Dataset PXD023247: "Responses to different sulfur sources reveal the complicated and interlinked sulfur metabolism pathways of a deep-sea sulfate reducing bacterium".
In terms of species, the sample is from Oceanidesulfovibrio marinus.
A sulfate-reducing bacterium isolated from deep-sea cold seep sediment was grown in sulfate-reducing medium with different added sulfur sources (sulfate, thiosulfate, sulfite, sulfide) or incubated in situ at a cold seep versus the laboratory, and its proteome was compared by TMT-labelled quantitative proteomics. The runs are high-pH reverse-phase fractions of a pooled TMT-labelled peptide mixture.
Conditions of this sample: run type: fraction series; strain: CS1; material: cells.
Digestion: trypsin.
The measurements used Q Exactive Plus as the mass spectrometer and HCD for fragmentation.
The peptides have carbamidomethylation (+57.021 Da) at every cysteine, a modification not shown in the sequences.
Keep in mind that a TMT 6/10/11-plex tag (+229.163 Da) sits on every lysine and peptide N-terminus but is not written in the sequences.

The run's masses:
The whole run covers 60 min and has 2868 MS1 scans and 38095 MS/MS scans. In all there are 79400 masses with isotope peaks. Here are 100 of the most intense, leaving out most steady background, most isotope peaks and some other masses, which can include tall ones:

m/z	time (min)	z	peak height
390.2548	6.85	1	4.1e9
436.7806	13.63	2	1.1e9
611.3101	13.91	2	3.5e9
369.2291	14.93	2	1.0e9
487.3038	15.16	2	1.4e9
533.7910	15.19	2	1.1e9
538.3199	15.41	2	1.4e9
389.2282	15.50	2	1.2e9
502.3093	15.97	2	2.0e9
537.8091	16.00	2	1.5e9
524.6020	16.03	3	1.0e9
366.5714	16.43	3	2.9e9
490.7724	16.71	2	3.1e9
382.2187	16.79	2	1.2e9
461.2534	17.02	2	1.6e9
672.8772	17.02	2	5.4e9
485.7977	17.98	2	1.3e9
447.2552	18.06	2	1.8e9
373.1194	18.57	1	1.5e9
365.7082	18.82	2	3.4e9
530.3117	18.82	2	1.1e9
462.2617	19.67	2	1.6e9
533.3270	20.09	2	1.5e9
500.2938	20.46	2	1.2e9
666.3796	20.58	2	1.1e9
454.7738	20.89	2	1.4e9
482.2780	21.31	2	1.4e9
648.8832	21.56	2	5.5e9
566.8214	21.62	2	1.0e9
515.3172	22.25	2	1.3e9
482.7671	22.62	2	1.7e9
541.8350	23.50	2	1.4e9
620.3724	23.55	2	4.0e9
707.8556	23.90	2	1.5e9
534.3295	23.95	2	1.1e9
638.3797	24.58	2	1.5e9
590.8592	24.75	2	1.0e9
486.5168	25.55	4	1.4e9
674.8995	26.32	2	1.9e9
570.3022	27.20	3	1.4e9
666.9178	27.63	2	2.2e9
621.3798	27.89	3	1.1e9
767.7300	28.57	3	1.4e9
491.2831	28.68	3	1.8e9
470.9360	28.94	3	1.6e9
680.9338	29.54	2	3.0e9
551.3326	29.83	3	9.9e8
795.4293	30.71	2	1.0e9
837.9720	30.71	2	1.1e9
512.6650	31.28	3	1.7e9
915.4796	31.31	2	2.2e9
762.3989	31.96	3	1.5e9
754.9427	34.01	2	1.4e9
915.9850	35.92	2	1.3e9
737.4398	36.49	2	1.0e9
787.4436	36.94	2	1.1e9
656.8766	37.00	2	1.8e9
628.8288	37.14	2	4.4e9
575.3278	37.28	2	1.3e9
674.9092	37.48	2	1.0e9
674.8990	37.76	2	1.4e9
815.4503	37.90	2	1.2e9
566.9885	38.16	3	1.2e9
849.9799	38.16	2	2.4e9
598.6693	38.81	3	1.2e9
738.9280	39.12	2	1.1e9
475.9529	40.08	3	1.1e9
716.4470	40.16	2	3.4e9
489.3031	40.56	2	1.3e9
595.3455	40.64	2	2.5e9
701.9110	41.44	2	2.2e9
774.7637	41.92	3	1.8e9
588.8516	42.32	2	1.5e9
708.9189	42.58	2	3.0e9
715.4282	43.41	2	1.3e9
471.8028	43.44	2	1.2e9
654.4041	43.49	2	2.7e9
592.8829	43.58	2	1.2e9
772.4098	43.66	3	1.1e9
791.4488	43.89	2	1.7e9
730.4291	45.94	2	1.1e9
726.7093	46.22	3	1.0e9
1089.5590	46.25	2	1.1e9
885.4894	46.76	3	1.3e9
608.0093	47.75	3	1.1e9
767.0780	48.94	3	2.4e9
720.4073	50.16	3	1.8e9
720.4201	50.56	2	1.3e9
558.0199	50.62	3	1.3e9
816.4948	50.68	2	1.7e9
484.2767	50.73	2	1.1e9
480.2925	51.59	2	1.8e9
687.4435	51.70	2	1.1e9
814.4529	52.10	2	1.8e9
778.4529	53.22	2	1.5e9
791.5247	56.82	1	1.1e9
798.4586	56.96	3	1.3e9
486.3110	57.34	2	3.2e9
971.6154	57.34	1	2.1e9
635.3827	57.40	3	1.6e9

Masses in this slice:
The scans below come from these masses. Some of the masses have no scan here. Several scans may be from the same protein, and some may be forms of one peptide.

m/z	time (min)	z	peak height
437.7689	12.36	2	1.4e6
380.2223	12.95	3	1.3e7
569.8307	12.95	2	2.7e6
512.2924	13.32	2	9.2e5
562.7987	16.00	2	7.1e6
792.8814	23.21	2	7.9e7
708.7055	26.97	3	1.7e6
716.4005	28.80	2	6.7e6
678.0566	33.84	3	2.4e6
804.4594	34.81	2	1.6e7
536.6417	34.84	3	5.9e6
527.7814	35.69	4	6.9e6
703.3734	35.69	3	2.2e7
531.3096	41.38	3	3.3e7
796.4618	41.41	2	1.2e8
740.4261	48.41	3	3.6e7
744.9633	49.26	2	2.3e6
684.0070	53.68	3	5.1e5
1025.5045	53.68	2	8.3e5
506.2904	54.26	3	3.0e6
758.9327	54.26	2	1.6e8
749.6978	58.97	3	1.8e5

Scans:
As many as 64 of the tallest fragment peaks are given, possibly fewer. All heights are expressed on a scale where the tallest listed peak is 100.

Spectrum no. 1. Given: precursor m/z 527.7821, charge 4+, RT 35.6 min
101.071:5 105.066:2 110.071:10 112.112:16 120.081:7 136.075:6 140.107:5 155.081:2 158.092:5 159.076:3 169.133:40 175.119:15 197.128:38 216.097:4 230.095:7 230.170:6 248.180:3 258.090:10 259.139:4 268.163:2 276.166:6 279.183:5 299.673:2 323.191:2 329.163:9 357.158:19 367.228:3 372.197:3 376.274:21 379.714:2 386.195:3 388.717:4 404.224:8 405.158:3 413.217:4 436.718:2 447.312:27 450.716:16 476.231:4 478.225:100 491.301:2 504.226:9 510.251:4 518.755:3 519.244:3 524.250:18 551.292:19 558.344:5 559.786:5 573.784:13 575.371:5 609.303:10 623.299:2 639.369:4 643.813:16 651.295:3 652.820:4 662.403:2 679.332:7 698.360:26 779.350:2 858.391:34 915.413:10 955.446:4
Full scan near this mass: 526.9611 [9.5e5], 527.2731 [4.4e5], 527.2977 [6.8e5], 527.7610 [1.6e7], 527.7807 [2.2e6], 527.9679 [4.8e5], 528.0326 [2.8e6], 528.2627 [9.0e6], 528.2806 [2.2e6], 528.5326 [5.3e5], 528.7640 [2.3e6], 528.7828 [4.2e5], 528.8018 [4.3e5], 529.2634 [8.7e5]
Ranking:
1. ICMHEFVASAASQAK | confident, 99%
Source protein: glycine dehydrogenase (aminomethyl-transferring) (E8L03_06065, A0ABX6NFY4)
Peak labels: 101.071: imm(Q), 110.071: imm(H), 120.081: imm(F), 230.170: cleaved tag, 323.191: y4-17(2+), 376.274: y1, 386.195: b4(2+), 447.312: y2, 450.716: b5(2+), 524.250: b6(2+), 558.344: y3-17, 573.784: b7(2+), 575.371: y3, 609.303: b8(2+), 643.813: b9-18(2+), 652.820: b9(2+), 662.403: y4, 679.332: b10-18(2+)

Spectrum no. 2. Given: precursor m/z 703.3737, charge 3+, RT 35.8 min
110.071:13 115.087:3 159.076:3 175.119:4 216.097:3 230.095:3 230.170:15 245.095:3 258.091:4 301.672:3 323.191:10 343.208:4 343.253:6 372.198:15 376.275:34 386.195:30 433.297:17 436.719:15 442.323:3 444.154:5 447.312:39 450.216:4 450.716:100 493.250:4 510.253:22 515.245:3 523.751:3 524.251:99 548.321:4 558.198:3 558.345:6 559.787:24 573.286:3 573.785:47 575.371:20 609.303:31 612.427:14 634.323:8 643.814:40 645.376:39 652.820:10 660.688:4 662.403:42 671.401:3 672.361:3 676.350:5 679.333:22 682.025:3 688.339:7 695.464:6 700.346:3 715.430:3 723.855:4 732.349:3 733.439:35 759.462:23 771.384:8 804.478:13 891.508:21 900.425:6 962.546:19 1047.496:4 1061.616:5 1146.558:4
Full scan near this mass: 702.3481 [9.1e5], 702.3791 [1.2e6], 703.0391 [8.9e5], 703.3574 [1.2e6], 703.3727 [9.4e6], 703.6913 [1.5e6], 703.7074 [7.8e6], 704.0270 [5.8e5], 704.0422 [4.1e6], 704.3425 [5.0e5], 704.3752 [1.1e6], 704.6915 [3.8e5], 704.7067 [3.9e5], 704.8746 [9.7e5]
Same neutral mass as scan 1, in a different charge state and at about the same time. Recurring here: scan 1's b6(2+), b7(2+), b8(2+), b9(2+), y1, y2, y3 and y4.
Ranking:
1. ICMHEFVASAASQAK | confident, 99%
Source protein: glycine dehydrogenase (aminomethyl-transferring) (E8L03_06065, A0ABX6NFY4)
Peak labels: 110.071: imm(H), 159.076: AS internal, 216.097: SQ internal, 230.170: cleaved tag, 323.191: y4-17(2+), 343.253: b1, 376.275: y1, 386.195: b4(2+), 447.312: y2, 450.716: b5(2+), 515.245: b6-18(2+), 524.251: b6(2+), 558.345: y3-17, 573.785: b7(2+), 575.371: y3, 609.303: b8(2+), 634.323: b3, 643.814: b9-18(2+), 645.376: y4-17, 652.820: b9(2+), 662.403: y4, 679.333: b10-18(2+), 688.339: b10(2+), 715.430: y5-18, 723.855: b11(2+), 733.439: y5, 771.384: b4, 804.478: y6, 891.508: y7, 900.425: b5, 962.546: y8, 1047.496: b6, 1061.616: y9, 1146.558: b7

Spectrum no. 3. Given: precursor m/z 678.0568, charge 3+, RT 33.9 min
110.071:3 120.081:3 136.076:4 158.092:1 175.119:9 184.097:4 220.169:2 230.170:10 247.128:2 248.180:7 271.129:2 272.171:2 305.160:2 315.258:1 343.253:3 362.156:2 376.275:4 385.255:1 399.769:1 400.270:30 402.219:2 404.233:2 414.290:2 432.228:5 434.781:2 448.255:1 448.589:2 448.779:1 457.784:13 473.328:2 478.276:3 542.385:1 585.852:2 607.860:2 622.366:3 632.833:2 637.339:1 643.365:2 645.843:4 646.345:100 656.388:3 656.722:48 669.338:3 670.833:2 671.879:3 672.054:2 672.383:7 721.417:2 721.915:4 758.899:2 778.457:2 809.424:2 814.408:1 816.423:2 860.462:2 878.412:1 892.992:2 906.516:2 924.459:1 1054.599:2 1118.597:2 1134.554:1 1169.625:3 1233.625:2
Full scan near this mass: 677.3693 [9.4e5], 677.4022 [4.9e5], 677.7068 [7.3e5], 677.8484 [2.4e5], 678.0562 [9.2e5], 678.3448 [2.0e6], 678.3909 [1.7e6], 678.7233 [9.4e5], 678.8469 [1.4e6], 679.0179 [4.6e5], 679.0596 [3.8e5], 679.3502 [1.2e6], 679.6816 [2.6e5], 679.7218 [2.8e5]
Ranking:
1. LAM(+15.99)VETLDN(+0.98)GKPIR | confident, 99%
Source protein: Aldehyde dehydrogenase (E8L03_11520, A0ABX6NFZ2)
Peak labels: 158.092: y1-17, 175.119: y1, 230.170: cleaved tag, 315.258: a1, 343.253: b1, 385.255: y3, 400.270: y5(2+), 414.290: b2, 457.784: y6(2+), 622.366: y9(2+), 656.722: precursor-64(3+), 672.054: precursor-18(3+), 672.383: precursor-17(3+), 1054.599: b8-64, 1118.597: b8, 1169.625: b9-64, 1233.625: b9

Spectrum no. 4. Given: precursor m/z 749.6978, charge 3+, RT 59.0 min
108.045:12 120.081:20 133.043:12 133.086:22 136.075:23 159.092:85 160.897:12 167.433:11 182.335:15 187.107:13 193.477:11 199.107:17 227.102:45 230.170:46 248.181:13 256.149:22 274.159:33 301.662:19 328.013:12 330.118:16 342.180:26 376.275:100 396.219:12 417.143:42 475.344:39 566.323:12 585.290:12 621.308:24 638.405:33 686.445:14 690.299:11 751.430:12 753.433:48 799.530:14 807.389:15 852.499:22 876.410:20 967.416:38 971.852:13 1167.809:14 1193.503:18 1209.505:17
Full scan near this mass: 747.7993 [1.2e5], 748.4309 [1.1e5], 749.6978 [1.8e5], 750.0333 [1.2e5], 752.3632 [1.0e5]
Ranking: no peptide assigned

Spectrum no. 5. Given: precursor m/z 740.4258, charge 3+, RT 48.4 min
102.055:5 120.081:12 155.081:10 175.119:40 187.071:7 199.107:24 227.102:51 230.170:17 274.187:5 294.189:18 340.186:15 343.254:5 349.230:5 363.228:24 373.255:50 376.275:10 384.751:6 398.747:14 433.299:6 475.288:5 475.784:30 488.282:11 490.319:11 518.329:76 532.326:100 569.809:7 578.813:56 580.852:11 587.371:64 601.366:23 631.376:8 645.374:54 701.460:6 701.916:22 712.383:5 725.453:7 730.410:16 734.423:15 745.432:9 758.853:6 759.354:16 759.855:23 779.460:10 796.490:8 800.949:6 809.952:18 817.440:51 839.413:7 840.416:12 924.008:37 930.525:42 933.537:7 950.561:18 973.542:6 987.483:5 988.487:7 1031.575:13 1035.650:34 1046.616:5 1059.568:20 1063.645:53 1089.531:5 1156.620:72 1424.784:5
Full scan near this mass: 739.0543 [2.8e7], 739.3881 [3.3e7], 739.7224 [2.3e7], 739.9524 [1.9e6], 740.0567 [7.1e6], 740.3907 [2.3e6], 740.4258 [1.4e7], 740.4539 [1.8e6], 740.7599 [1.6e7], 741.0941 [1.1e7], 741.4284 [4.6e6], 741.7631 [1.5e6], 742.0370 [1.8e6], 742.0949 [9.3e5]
Ranking:
1. LRPEAPGLPELSELDVVR | confident, 99%
Source protein: glycine dehydrogenase (aminomethyl-transferring) (E8L03_06065, A0ABX6NFY4)
Peak labels: 102.055: imm(E), 155.081: PG internal, 175.119: y1, 199.107: PE-28 internal, 227.102: PE internal, 230.170: cleaved tag, 274.187: y2, 340.186: LPE internal, 343.254: b1, 363.228: b4(2+), 373.255: y3, 398.747: b5(2+), 475.784: b7(2+), 488.282: y4, 532.326: b8(2+), 569.809: y10-18(2+), 578.813: y10(2+), 580.852: b9(2+), 601.366: y5, 645.374: b10(2+), 701.916: b11(2+), 725.453: b4, 730.410: y6, 734.423: precursor-18(3+), 745.432: b12(2+), 779.460: b5-17, 796.490: b5, 800.949: b13-18(2+), 809.952: b13(2+), 817.440: y7, 924.008: b15(2+), 930.525: y8, 933.537: b7-17, 950.561: b7, 973.542: b16(2+), 1035.650: a8, 1046.616: b8-17, 1059.568: y9, 1063.645: b8, 1156.620: y10

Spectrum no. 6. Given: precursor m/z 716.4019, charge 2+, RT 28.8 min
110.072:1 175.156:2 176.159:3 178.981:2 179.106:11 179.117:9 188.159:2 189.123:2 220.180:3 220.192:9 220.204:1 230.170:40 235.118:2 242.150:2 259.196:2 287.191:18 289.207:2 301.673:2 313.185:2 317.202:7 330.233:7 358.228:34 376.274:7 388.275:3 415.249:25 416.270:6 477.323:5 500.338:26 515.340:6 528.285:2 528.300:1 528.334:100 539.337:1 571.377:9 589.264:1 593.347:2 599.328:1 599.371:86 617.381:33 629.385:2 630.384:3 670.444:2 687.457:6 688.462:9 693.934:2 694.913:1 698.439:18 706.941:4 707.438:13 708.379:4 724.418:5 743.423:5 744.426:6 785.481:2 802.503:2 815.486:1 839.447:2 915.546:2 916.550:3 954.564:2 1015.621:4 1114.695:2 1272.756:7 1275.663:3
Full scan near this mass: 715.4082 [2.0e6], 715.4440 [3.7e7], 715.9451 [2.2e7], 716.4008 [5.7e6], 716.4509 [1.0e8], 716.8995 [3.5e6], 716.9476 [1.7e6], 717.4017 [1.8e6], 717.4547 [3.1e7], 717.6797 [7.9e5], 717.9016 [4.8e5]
Ranking:
1. SYLDANYK | fairly confident, 90%
Source protein: Aldehyde dehydrogenase (E8L03_11520, A0ABX6NFZ2)
Peak labels: 230.170: cleaved tag, 289.207: a1, 317.202: b1, 376.274: y1, 539.337: y2, 593.347: b3, 708.379: b4, 724.418: y4, 839.447: y5

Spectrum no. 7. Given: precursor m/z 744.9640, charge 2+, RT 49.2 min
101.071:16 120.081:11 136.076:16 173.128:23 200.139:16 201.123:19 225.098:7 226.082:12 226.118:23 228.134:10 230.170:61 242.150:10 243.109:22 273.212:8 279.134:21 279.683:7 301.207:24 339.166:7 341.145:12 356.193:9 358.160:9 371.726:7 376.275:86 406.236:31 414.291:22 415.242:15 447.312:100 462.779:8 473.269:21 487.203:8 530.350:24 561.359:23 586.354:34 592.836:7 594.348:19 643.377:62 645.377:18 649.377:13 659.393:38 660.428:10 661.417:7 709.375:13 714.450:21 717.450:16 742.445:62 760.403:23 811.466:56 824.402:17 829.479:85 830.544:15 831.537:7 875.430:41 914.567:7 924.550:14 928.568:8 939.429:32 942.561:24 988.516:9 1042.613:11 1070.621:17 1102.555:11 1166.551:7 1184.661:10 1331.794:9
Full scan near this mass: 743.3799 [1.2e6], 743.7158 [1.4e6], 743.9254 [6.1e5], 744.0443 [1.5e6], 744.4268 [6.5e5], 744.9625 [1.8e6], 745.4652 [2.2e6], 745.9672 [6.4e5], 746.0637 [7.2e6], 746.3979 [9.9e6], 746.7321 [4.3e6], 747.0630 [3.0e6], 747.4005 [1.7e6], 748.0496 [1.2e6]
Ranking:
1. ALFVGLPDAK | confident, 99%
Source protein: Right handed beta helix region (DQK91_12375, A0A6P1ZJR5)
Peak labels: 120.081: imm(F), 230.170: cleaved tag, 273.212: a1, 301.207: b1, 376.275: y1, 414.291: b2, 447.312: y2, 561.359: b3, 586.354: y9-17(2+), 659.393: y4, 660.428: b4, 717.450: b5, 928.568: y7, 1042.613: b8

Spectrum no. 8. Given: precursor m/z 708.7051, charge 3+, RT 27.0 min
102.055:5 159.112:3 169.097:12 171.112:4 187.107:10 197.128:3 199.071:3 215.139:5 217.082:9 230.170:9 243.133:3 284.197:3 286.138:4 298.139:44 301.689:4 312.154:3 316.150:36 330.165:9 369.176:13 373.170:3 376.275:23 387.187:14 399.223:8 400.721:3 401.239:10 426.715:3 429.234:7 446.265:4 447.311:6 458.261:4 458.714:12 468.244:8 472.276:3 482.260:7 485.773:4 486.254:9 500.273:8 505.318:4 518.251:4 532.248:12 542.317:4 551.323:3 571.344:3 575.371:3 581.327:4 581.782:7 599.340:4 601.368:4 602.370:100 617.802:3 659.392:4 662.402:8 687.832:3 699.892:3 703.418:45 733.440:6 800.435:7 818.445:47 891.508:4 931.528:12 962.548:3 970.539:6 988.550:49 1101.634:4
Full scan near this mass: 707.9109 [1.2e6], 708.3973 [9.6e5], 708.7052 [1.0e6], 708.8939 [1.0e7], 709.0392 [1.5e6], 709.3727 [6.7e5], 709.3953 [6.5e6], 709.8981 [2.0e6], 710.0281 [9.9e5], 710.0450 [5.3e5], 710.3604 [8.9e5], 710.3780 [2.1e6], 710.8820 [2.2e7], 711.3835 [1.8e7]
Relative to scan 1, the neutral mass is about 15.99 Da heavier. The peaks in common include scan 1's y1, y2, y3 and y4. Moved by the same mass, divided by the ion's charge: scan 1's b5(2+) to 458.714, b6(2+) to 532.248, b7(2+) to 581.782.
Ranking:
1. ICM(+15.99)HEFVASAASQAK | fairly confident, 90%
Source protein: glycine dehydrogenase (aminomethyl-transferring) (E8L03_06065, A0ABX6NFY4)
Peak labels: 102.055: imm(E), 230.170: cleaved tag, 376.275: y1, 447.311: y2, 458.714: b5(2+), 532.248: b6(2+), 575.371: y3, 581.782: b7(2+), 662.402: y4, 733.440: y5, 891.508: y7, 962.548: y8

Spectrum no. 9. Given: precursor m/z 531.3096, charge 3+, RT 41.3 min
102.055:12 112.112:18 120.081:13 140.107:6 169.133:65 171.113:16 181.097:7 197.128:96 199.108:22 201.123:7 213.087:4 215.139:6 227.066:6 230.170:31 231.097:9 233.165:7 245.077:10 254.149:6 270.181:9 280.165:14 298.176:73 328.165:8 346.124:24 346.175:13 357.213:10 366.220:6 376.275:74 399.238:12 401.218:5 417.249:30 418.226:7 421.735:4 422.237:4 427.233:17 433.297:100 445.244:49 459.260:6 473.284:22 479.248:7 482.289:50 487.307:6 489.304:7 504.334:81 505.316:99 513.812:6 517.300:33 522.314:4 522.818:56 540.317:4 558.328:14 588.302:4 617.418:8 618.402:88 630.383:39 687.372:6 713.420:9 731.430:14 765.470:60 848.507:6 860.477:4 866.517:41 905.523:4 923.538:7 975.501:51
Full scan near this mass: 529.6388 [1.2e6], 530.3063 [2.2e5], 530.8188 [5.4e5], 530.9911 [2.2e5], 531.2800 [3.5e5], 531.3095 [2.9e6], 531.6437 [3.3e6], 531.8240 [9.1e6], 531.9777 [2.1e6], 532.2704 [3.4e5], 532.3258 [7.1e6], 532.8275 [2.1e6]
Ranking:
1. GMVLTEDLAGK | confident, 99%
Source protein: glycine dehydrogenase (aminomethyl-transferring) (E8L03_06065, A0ABX6NFY4)
Peak labels: 102.055: imm(E), 230.170: cleaved tag, 346.124: TED internal, 376.275: y1, 422.237: y6-18(2+), 433.297: y2, 487.307: y3-17, 489.304: a3, 504.334: y3, 517.300: b3, 617.418: y4, 630.383: b4, 713.420: b5-18, 731.430: b5, 860.477: b6, 975.501: b7

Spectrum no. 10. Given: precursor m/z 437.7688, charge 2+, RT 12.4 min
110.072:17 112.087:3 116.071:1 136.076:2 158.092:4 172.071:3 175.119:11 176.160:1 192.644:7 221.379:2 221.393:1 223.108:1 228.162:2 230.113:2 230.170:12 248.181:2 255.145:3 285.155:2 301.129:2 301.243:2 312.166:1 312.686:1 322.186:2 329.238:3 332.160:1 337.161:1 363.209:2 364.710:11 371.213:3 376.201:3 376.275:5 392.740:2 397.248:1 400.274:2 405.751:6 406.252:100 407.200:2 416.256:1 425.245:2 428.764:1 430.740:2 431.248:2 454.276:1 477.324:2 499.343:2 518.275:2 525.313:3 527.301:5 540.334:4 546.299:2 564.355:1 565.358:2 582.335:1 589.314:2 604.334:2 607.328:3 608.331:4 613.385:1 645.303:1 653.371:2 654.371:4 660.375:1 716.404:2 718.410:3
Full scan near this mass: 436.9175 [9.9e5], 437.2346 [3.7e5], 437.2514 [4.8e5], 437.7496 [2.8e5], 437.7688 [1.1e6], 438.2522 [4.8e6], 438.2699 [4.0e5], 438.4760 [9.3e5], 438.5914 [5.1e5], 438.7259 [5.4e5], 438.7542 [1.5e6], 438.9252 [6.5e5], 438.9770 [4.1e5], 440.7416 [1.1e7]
Ranking:
1. VAVGGSR | fairly confident, 90%
Source protein: Aldehyde dehydrogenase (E8L03_11520, A0ABX6NFZ2)
Peak labels: 112.087: imm(R-17), 158.092: y1-17, 175.119: y1, 230.170: cleaved tag, 301.243: a1, 329.238: b1, 400.274: b2, 428.764: precursor-18(2+), 499.343: b3, 546.299: y6, 613.385: b5

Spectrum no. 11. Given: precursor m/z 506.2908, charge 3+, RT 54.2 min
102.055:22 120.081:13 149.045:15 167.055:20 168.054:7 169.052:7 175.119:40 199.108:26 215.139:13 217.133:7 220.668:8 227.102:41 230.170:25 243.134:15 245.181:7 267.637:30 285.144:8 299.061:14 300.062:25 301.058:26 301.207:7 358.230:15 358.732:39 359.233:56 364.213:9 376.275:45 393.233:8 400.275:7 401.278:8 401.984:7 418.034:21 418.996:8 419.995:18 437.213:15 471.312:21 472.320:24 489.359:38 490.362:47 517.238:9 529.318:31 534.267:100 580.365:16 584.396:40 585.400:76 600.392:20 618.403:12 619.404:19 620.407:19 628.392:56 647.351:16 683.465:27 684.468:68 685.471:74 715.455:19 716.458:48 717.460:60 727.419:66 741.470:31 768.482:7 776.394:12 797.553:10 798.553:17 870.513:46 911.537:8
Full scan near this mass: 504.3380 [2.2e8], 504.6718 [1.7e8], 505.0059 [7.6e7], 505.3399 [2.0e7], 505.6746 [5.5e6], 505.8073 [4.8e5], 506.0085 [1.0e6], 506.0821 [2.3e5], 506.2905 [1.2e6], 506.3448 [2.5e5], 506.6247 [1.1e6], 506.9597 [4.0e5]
Ranking:
1. LEGVLEIPFDR | confident, 99%
Source protein: glycine dehydrogenase (aminomethyl-transferring) (E8L03_06065, A0ABX6NFY4)
Peak labels: 102.055: imm(E), 120.081: imm(F), 175.119: y1, 230.170: cleaved tag, 267.637: y4(2+), 437.213: y3, 517.238: y4-17, 529.318: b3, 534.267: y4, 600.392: a4, 628.392: b4, 647.351: y5, 741.470: b5, 776.394: y6, 870.513: b6

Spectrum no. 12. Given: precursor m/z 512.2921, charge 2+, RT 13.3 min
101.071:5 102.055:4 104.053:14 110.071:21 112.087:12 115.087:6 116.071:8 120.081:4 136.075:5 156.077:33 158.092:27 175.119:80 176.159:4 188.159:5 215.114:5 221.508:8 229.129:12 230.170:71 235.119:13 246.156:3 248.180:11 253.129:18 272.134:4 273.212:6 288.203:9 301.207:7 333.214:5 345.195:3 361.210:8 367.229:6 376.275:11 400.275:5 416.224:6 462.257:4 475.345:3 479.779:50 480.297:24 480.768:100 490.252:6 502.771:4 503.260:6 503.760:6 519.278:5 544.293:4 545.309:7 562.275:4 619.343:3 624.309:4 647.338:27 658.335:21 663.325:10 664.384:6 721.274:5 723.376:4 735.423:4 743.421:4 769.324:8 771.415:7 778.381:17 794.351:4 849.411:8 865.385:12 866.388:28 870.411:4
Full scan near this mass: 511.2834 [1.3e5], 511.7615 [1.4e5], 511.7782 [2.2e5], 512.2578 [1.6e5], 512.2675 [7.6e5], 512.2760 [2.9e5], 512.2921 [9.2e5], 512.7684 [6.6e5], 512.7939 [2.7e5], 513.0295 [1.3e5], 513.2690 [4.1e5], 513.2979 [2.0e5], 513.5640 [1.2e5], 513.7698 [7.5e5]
Ranking:
1. AVYTAGGR | confident, 99%
Source protein: B12-binding domain-containing radical SAM protein (DQK91_18375, A0A6P1ZD25)
Peak labels: 112.087: imm(R-17), 136.075: imm(Y), 158.092: y1-17, 175.119: y1, 215.114: y2-17, 230.170: cleaved tag, 272.134: y3-17, 273.212: a1, 301.207: b1, 400.275: b2, 624.309: y6, 664.384: b4, 723.376: y7, 735.423: b5

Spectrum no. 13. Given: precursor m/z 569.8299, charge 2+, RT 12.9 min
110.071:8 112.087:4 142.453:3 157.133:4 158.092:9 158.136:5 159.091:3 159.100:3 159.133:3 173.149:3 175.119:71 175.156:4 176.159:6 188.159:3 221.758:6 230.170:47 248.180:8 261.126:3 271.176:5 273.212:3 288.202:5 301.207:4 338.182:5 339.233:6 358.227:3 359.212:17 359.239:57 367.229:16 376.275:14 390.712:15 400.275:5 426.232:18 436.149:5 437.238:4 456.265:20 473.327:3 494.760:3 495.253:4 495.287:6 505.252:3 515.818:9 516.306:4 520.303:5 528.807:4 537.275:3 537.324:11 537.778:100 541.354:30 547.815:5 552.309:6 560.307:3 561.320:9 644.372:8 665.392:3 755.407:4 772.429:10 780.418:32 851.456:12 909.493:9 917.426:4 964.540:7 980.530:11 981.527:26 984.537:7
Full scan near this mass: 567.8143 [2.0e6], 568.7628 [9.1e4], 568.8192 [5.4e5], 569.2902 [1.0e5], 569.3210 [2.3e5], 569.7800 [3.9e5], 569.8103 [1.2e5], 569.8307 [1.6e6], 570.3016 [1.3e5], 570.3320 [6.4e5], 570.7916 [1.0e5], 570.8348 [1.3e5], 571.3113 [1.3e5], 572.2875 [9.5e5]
Ranking:
1. HQGIDAIR | confident, 99%
Source protein: Right handed beta helix region (DQK91_12375, A0A6P1ZJR5)
Peak labels: 110.071: imm(H), 112.087: imm(R-17), 158.092: y1-17, 175.119: y1, 230.170: cleaved tag, 271.176: y2-17, 288.202: y2, 339.233: a1, 359.239: y3, 367.229: b1, 390.712: b5(2+), 426.232: b6(2+), 495.287: b2, 552.309: b3, 561.320: precursor-17(2+), 644.372: y6, 665.392: b4, 755.407: y7-17, 772.429: y7, 780.418: b5, 851.456: b6, 964.540: b7

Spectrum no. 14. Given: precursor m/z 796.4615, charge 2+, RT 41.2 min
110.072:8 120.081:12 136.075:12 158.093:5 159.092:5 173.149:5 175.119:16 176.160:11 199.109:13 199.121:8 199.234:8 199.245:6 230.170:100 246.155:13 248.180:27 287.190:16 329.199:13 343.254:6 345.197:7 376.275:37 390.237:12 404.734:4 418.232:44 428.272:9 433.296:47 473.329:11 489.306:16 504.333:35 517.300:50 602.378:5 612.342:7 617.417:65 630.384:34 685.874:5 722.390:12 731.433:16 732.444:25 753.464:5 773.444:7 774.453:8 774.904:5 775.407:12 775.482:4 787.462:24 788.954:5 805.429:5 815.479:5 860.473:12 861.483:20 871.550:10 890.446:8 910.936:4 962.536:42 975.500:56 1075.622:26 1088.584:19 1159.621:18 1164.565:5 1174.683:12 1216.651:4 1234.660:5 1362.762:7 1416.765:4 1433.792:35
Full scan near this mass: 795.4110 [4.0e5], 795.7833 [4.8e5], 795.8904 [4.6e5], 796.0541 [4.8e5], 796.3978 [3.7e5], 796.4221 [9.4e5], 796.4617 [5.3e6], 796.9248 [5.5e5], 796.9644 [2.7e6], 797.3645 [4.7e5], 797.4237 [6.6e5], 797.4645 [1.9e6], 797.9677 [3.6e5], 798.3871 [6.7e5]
Same neutral mass as scan 9, in a different charge state and at about the same time. The peaks in common include that scan's b4, b5, b6, b7, y1, y2, y3 and y4.
Ranking:
1. GMVLTEDLAGK | confident, 99%
Source protein: glycine dehydrogenase (aminomethyl-transferring) (E8L03_06065, A0ABX6NFY4)
Peak labels: 230.170: cleaved tag, 287.190: b1, 376.275: y1, 390.237: a2, 418.232: b2, 433.296: y2, 489.306: a3, 504.333: y3, 517.300: b3, 617.417: y4, 630.384: b4, 731.433: b5, 732.444: y5, 860.473: b6, 861.483: y6, 962.536: y7, 975.500: b7, 1075.622: y8, 1088.584: b8, 1159.621: b9, 1174.683: y9, 1216.651: b10

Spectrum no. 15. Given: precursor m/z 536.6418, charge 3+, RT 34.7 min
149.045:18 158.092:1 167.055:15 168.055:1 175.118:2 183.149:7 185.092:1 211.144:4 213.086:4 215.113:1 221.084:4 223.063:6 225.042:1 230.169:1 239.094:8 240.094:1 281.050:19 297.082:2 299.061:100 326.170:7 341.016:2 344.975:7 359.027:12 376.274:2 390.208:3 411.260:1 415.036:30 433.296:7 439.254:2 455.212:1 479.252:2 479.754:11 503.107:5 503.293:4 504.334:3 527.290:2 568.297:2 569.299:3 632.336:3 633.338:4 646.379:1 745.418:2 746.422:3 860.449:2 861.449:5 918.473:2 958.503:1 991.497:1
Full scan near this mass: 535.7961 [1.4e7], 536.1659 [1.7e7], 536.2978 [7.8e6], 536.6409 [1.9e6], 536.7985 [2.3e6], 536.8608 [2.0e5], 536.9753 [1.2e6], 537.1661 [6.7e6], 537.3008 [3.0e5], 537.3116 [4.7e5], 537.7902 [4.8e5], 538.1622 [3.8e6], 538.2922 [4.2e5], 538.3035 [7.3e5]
Compared with scan 14, the neutral mass is about 16.00 Da heavier. Recurring here: scan 14's y1, y2 and y3. Moved by the same mass: that scan's b4 to 646.379, b7 to 991.497.
Ranking:
1. GM(+15.99)VLTEDLAGK | fairly confident, 90%
Source protein: glycine dehydrogenase (aminomethyl-transferring) (E8L03_06065, A0ABX6NFY4)
Peak labels: 230.169: cleaved tag, 376.274: y1, 433.296: y2, 504.334: y3, 646.379: b4, 991.497: b7

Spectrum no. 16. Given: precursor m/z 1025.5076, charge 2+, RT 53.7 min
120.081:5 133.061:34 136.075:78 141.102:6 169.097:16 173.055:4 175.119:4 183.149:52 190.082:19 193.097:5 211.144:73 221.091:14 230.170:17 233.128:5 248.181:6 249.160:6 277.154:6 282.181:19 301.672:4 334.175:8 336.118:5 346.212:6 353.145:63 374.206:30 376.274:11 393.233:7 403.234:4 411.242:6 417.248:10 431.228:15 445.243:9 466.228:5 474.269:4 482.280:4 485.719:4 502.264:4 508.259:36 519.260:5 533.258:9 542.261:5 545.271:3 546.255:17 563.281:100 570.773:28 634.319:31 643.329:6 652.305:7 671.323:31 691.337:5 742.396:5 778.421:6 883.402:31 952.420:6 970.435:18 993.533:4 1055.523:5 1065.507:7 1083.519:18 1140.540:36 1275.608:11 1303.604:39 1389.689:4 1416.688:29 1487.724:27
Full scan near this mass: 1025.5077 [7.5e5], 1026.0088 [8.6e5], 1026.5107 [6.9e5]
Ranking:
1. YDYPDSIGYIAPLYGN | confident, 99%
Source protein: glycine dehydrogenase (aminomethyl-transferring) (E8L03_06065, A0ABX6NFY4)
Peak labels: 133.061: y1, 136.075: imm(Y), 141.102: AP-28 internal, 169.097: AP internal, 173.055: y2-17, 183.149: PL-28 internal, 190.082: y2, 193.097: GY-28 internal, 211.144: PL internal, 221.091: GY internal, 230.170: cleaved tag, 249.160: YI-28 internal, 277.154: YI internal, 282.181: IAP internal, 334.175: IGY internal, 336.118: y3-17, 353.145: y3, 374.206: PLY internal, 393.233: b1, 431.228: PLYG internal, 445.243: YIAP internal, 466.228: y4, 508.259: b2, 546.255: y5-17, 563.281: y5, 634.319: y6, 643.329: a3, 671.323: b3, 883.402: b5, 952.420: b6-18, 970.435: b6, 1055.523: a7, 1065.507: b7-18, 1083.519: b7, 1140.540: b8, 1275.608: a9, 1303.604: b9, 1416.688: b10, 1487.724: b11

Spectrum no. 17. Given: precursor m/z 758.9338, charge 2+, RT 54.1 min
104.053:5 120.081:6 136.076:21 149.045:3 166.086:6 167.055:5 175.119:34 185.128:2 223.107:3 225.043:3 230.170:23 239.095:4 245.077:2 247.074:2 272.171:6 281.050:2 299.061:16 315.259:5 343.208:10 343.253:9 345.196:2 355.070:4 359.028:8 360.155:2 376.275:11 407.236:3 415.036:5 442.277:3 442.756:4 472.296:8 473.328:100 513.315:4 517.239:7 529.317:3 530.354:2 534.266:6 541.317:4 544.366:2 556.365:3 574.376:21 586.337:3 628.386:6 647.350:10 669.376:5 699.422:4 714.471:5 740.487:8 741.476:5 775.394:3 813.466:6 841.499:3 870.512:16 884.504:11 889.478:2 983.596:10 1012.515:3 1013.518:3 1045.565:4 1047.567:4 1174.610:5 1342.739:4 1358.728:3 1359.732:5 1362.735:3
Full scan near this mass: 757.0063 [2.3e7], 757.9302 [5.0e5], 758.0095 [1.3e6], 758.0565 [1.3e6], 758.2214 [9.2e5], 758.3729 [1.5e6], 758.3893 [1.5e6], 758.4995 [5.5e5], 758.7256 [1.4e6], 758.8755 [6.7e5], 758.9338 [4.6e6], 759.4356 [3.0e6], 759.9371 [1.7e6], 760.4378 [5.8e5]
The same neutral mass as scan 11, in a different charge state and at about the same time. Shared peaks include that scan's b3, b4, b5, b6, y1, y4 and y5.
Ranking:
1. LEGVLEIPFDR | confident, 99%
Source protein: glycine dehydrogenase (aminomethyl-transferring) (E8L03_06065, A0ABX6NFY4)
Peak labels: 120.081: imm(F), 175.119: y1, 230.170: cleaved tag, 315.259: a1, 343.253: b1, 360.155: PFD internal, 472.296: b2, 517.239: y4-17, 529.317: b3, 534.266: y4, 628.386: b4, 647.350: y5, 741.476: b5, 870.512: b6, 889.478: y7, 983.596: b7, 1045.565: y9, 1174.610: y10, 1342.739: b10
Likely also present: DPVQVDEVMEQM(+15.99)LAVAPR/3 at m/z 758.06, with 272.171: y2, 343.208: y3, 442.277: y4, 513.315: y5, 541.317: b3, 669.376: b4, 1012.515: b7

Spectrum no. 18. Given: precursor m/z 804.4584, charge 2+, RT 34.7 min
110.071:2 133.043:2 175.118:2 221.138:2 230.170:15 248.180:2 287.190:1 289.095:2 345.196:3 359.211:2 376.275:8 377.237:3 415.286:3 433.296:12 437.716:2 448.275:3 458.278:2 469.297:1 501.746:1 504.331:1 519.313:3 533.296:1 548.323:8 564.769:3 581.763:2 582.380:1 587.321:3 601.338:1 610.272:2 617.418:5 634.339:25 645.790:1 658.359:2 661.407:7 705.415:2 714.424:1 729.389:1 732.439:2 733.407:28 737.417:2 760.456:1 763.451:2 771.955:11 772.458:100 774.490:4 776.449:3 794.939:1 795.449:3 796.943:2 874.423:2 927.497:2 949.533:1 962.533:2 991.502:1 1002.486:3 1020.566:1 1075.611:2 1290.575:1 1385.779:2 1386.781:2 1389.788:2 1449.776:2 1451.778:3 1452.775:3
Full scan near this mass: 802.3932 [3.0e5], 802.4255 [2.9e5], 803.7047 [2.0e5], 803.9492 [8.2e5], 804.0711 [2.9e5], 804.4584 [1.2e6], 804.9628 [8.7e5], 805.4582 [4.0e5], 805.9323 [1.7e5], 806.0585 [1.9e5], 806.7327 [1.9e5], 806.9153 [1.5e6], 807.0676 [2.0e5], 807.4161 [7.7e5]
Same neutral mass as scan 15, in a different charge state and at about the same time. Shared peaks include scan 15's b7, y1, y2 and y3.
Ranking:
1. GM(+15.99)VLTEDLAGK | fairly confident, 90%
Source protein: glycine dehydrogenase (aminomethyl-transferring) (E8L03_06065, A0ABX6NFY4)
Peak labels: 230.170: cleaved tag, 287.190: b1, 376.275: y1, 415.286: y2-18, 433.296: y2, 469.297: b3-64, 504.331: y3, 533.296: b3, 582.380: b4-64, 617.418: y4, 714.424: y5-18, 732.439: y5, 772.458: precursor-64(2+), 795.449: precursor-18(2+), 927.497: b7-64, 962.533: y7, 991.502: b7, 1075.611: y8

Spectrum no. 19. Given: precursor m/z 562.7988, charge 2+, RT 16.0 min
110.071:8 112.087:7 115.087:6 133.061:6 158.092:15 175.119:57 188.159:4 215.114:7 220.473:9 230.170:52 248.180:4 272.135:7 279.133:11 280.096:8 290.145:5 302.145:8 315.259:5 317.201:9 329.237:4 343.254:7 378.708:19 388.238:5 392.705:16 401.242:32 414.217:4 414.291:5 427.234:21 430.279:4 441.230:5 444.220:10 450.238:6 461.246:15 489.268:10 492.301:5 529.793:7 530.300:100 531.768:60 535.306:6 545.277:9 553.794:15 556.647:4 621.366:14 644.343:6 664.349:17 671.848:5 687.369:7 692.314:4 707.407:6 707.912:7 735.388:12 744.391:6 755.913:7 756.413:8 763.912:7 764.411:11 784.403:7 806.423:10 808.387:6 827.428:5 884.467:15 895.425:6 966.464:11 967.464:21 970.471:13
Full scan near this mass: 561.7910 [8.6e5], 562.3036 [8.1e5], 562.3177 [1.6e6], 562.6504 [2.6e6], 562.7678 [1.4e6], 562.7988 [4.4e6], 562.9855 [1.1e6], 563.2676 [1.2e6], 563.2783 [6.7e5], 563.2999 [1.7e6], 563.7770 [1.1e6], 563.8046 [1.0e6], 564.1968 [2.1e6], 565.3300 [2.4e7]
Ranking:
1. ICRM(+15.99)SGR | tentative, 55%
Source protein: B12-binding domain-containing radical SAM protein (DQK91_18375, A0A6P1ZD25), if the peptide is right
Peak labels: 112.087: imm(R-17), 158.092: y1-17, 175.119: y1, 215.114: y2-17, 230.170: cleaved tag, 302.145: y3-17, 315.259: a1, 343.254: b1, 553.794: precursor-18(2+), 806.423: b4

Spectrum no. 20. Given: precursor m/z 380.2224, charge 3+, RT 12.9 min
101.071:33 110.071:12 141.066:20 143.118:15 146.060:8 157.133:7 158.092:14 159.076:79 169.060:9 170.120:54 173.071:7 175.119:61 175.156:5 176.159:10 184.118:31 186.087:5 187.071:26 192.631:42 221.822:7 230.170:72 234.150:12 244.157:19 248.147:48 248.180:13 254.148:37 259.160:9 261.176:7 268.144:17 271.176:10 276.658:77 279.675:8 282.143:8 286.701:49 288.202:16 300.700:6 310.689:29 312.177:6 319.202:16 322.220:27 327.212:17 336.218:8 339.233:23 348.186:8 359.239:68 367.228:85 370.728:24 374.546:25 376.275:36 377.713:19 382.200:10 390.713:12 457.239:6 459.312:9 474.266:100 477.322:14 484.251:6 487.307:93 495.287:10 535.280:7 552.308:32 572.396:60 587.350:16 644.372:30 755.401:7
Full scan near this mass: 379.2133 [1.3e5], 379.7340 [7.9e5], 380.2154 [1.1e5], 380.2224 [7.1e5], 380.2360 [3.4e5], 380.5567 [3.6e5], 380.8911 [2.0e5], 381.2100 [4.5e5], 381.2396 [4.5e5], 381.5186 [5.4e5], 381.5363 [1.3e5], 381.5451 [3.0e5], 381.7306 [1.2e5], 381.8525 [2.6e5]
The same neutral mass as scan 13, in a different charge state and at about the same time. The peaks in common include that scan's b1, b2, b3, b5(2+), y1, y2, y3 and y6.
Ranking:
1. HQGIDAIR | confident, 99%
Source protein: Right handed beta helix region (DQK91_12375, A0A6P1ZJR5)
Peak labels: 101.071: imm(Q), 110.071: imm(H), 158.092: y1-17, 159.076: DA-28 internal, 175.119: y1, 184.118: b1(2+), 186.087: QG internal, 187.071: DA internal, 230.170: cleaved tag, 248.147: b2(2+), 268.144: b3-17(2+), 271.176: y2-17, 276.658: b3(2+), 288.202: y2, 339.233: a1, 359.239: y3, 367.228: b1, 374.546: precursor-17(3+), 377.713: y7-18(2+), 382.200: b5-17(2+), 390.713: b5(2+), 457.239: y4-17, 474.266: y4, 495.287: b2, 535.280: b3-17, 552.308: b3, 587.350: y5, 644.372: y6, 755.401: y7-17

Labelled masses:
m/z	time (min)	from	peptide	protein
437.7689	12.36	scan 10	VAVGGSR	Aldehyde dehydrogenase (A0ABX6NFZ2)
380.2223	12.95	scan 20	HQGIDAIR	Right handed beta helix region (A0A6P1ZJR5)
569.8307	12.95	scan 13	HQGIDAIR	Right handed beta helix region (A0A6P1ZJR5)
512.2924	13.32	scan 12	AVYTAGGR	B12-binding domain-containing radical SAM protein (A0A6P1ZD25)
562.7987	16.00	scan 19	ICRM(+15.99)SGR (uncertain)	B12-binding domain-containing radical SAM protein (A0A6P1ZD25), if the peptide is right
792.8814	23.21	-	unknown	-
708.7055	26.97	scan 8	ICM(+15.99)HEFVASAASQAK	glycine dehydrogenase (aminomethyl-transferring) (A0ABX6NFY4)
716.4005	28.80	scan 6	SYLDANYK	Aldehyde dehydrogenase (A0ABX6NFZ2)
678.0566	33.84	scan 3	LAM(+15.99)VETLDN(+0.98)GKPIR	Aldehyde dehydrogenase (A0ABX6NFZ2)
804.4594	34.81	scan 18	GM(+15.99)VLTEDLAGK	glycine dehydrogenase (aminomethyl-transferring) (A0ABX6NFY4)
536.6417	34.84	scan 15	GM(+15.99)VLTEDLAGK	glycine dehydrogenase (aminomethyl-transferring) (A0ABX6NFY4)
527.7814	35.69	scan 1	ICMHEFVASAASQAK	glycine dehydrogenase (aminomethyl-transferring) (A0ABX6NFY4)
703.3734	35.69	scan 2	ICMHEFVASAASQAK	glycine dehydrogenase (aminomethyl-transferring) (A0ABX6NFY4)
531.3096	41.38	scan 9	GMVLTEDLAGK	glycine dehydrogenase (aminomethyl-transferring) (A0ABX6NFY4)
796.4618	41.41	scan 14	GMVLTEDLAGK	glycine dehydrogenase (aminomethyl-transferring) (A0ABX6NFY4)
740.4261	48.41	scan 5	LRPEAPGLPELSELDVVR	glycine dehydrogenase (aminomethyl-transferring) (A0ABX6NFY4)
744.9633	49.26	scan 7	ALFVGLPDAK	Right handed beta helix region (A0A6P1ZJR5)
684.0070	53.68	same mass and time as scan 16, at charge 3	YDYPDSIGYIAPLYGN	glycine dehydrogenase (aminomethyl-transferring) (A0ABX6NFY4)
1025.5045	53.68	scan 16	YDYPDSIGYIAPLYGN	glycine dehydrogenase (aminomethyl-transferring) (A0ABX6NFY4)
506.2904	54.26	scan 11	LEGVLEIPFDR	glycine dehydrogenase (aminomethyl-transferring) (A0ABX6NFY4)
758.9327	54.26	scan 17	LEGVLEIPFDR	glycine dehydrogenase (aminomethyl-transferring) (A0ABX6NFY4)
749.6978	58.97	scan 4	unknown	-

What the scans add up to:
- Scans 1, 2, 5, 8, 9, 11, 14, 15, 16, 17 and 18: 5 peptides of glycine dehydrogenase (aminomethyl-transferring) (E8L03_06065, A0ABX6NFY4). These scans cover residues 33-50, 310-325, 362-387 and 473-483 of its 484 residues.
- Scans 3, 6 and 10: 3 peptides of Aldehyde dehydrogenase (E8L03_11520, A0ABX6NFZ2). These scans cover residues 3-10, 88-101 and 351-357 of its 491 residues.
- Scans 7, 13 and 20: 2 peptides of Right handed beta helix region (DQK91_12375, A0A6P1ZJR5). These scans cover residues 224-231 and 374-383 of its 609 residues.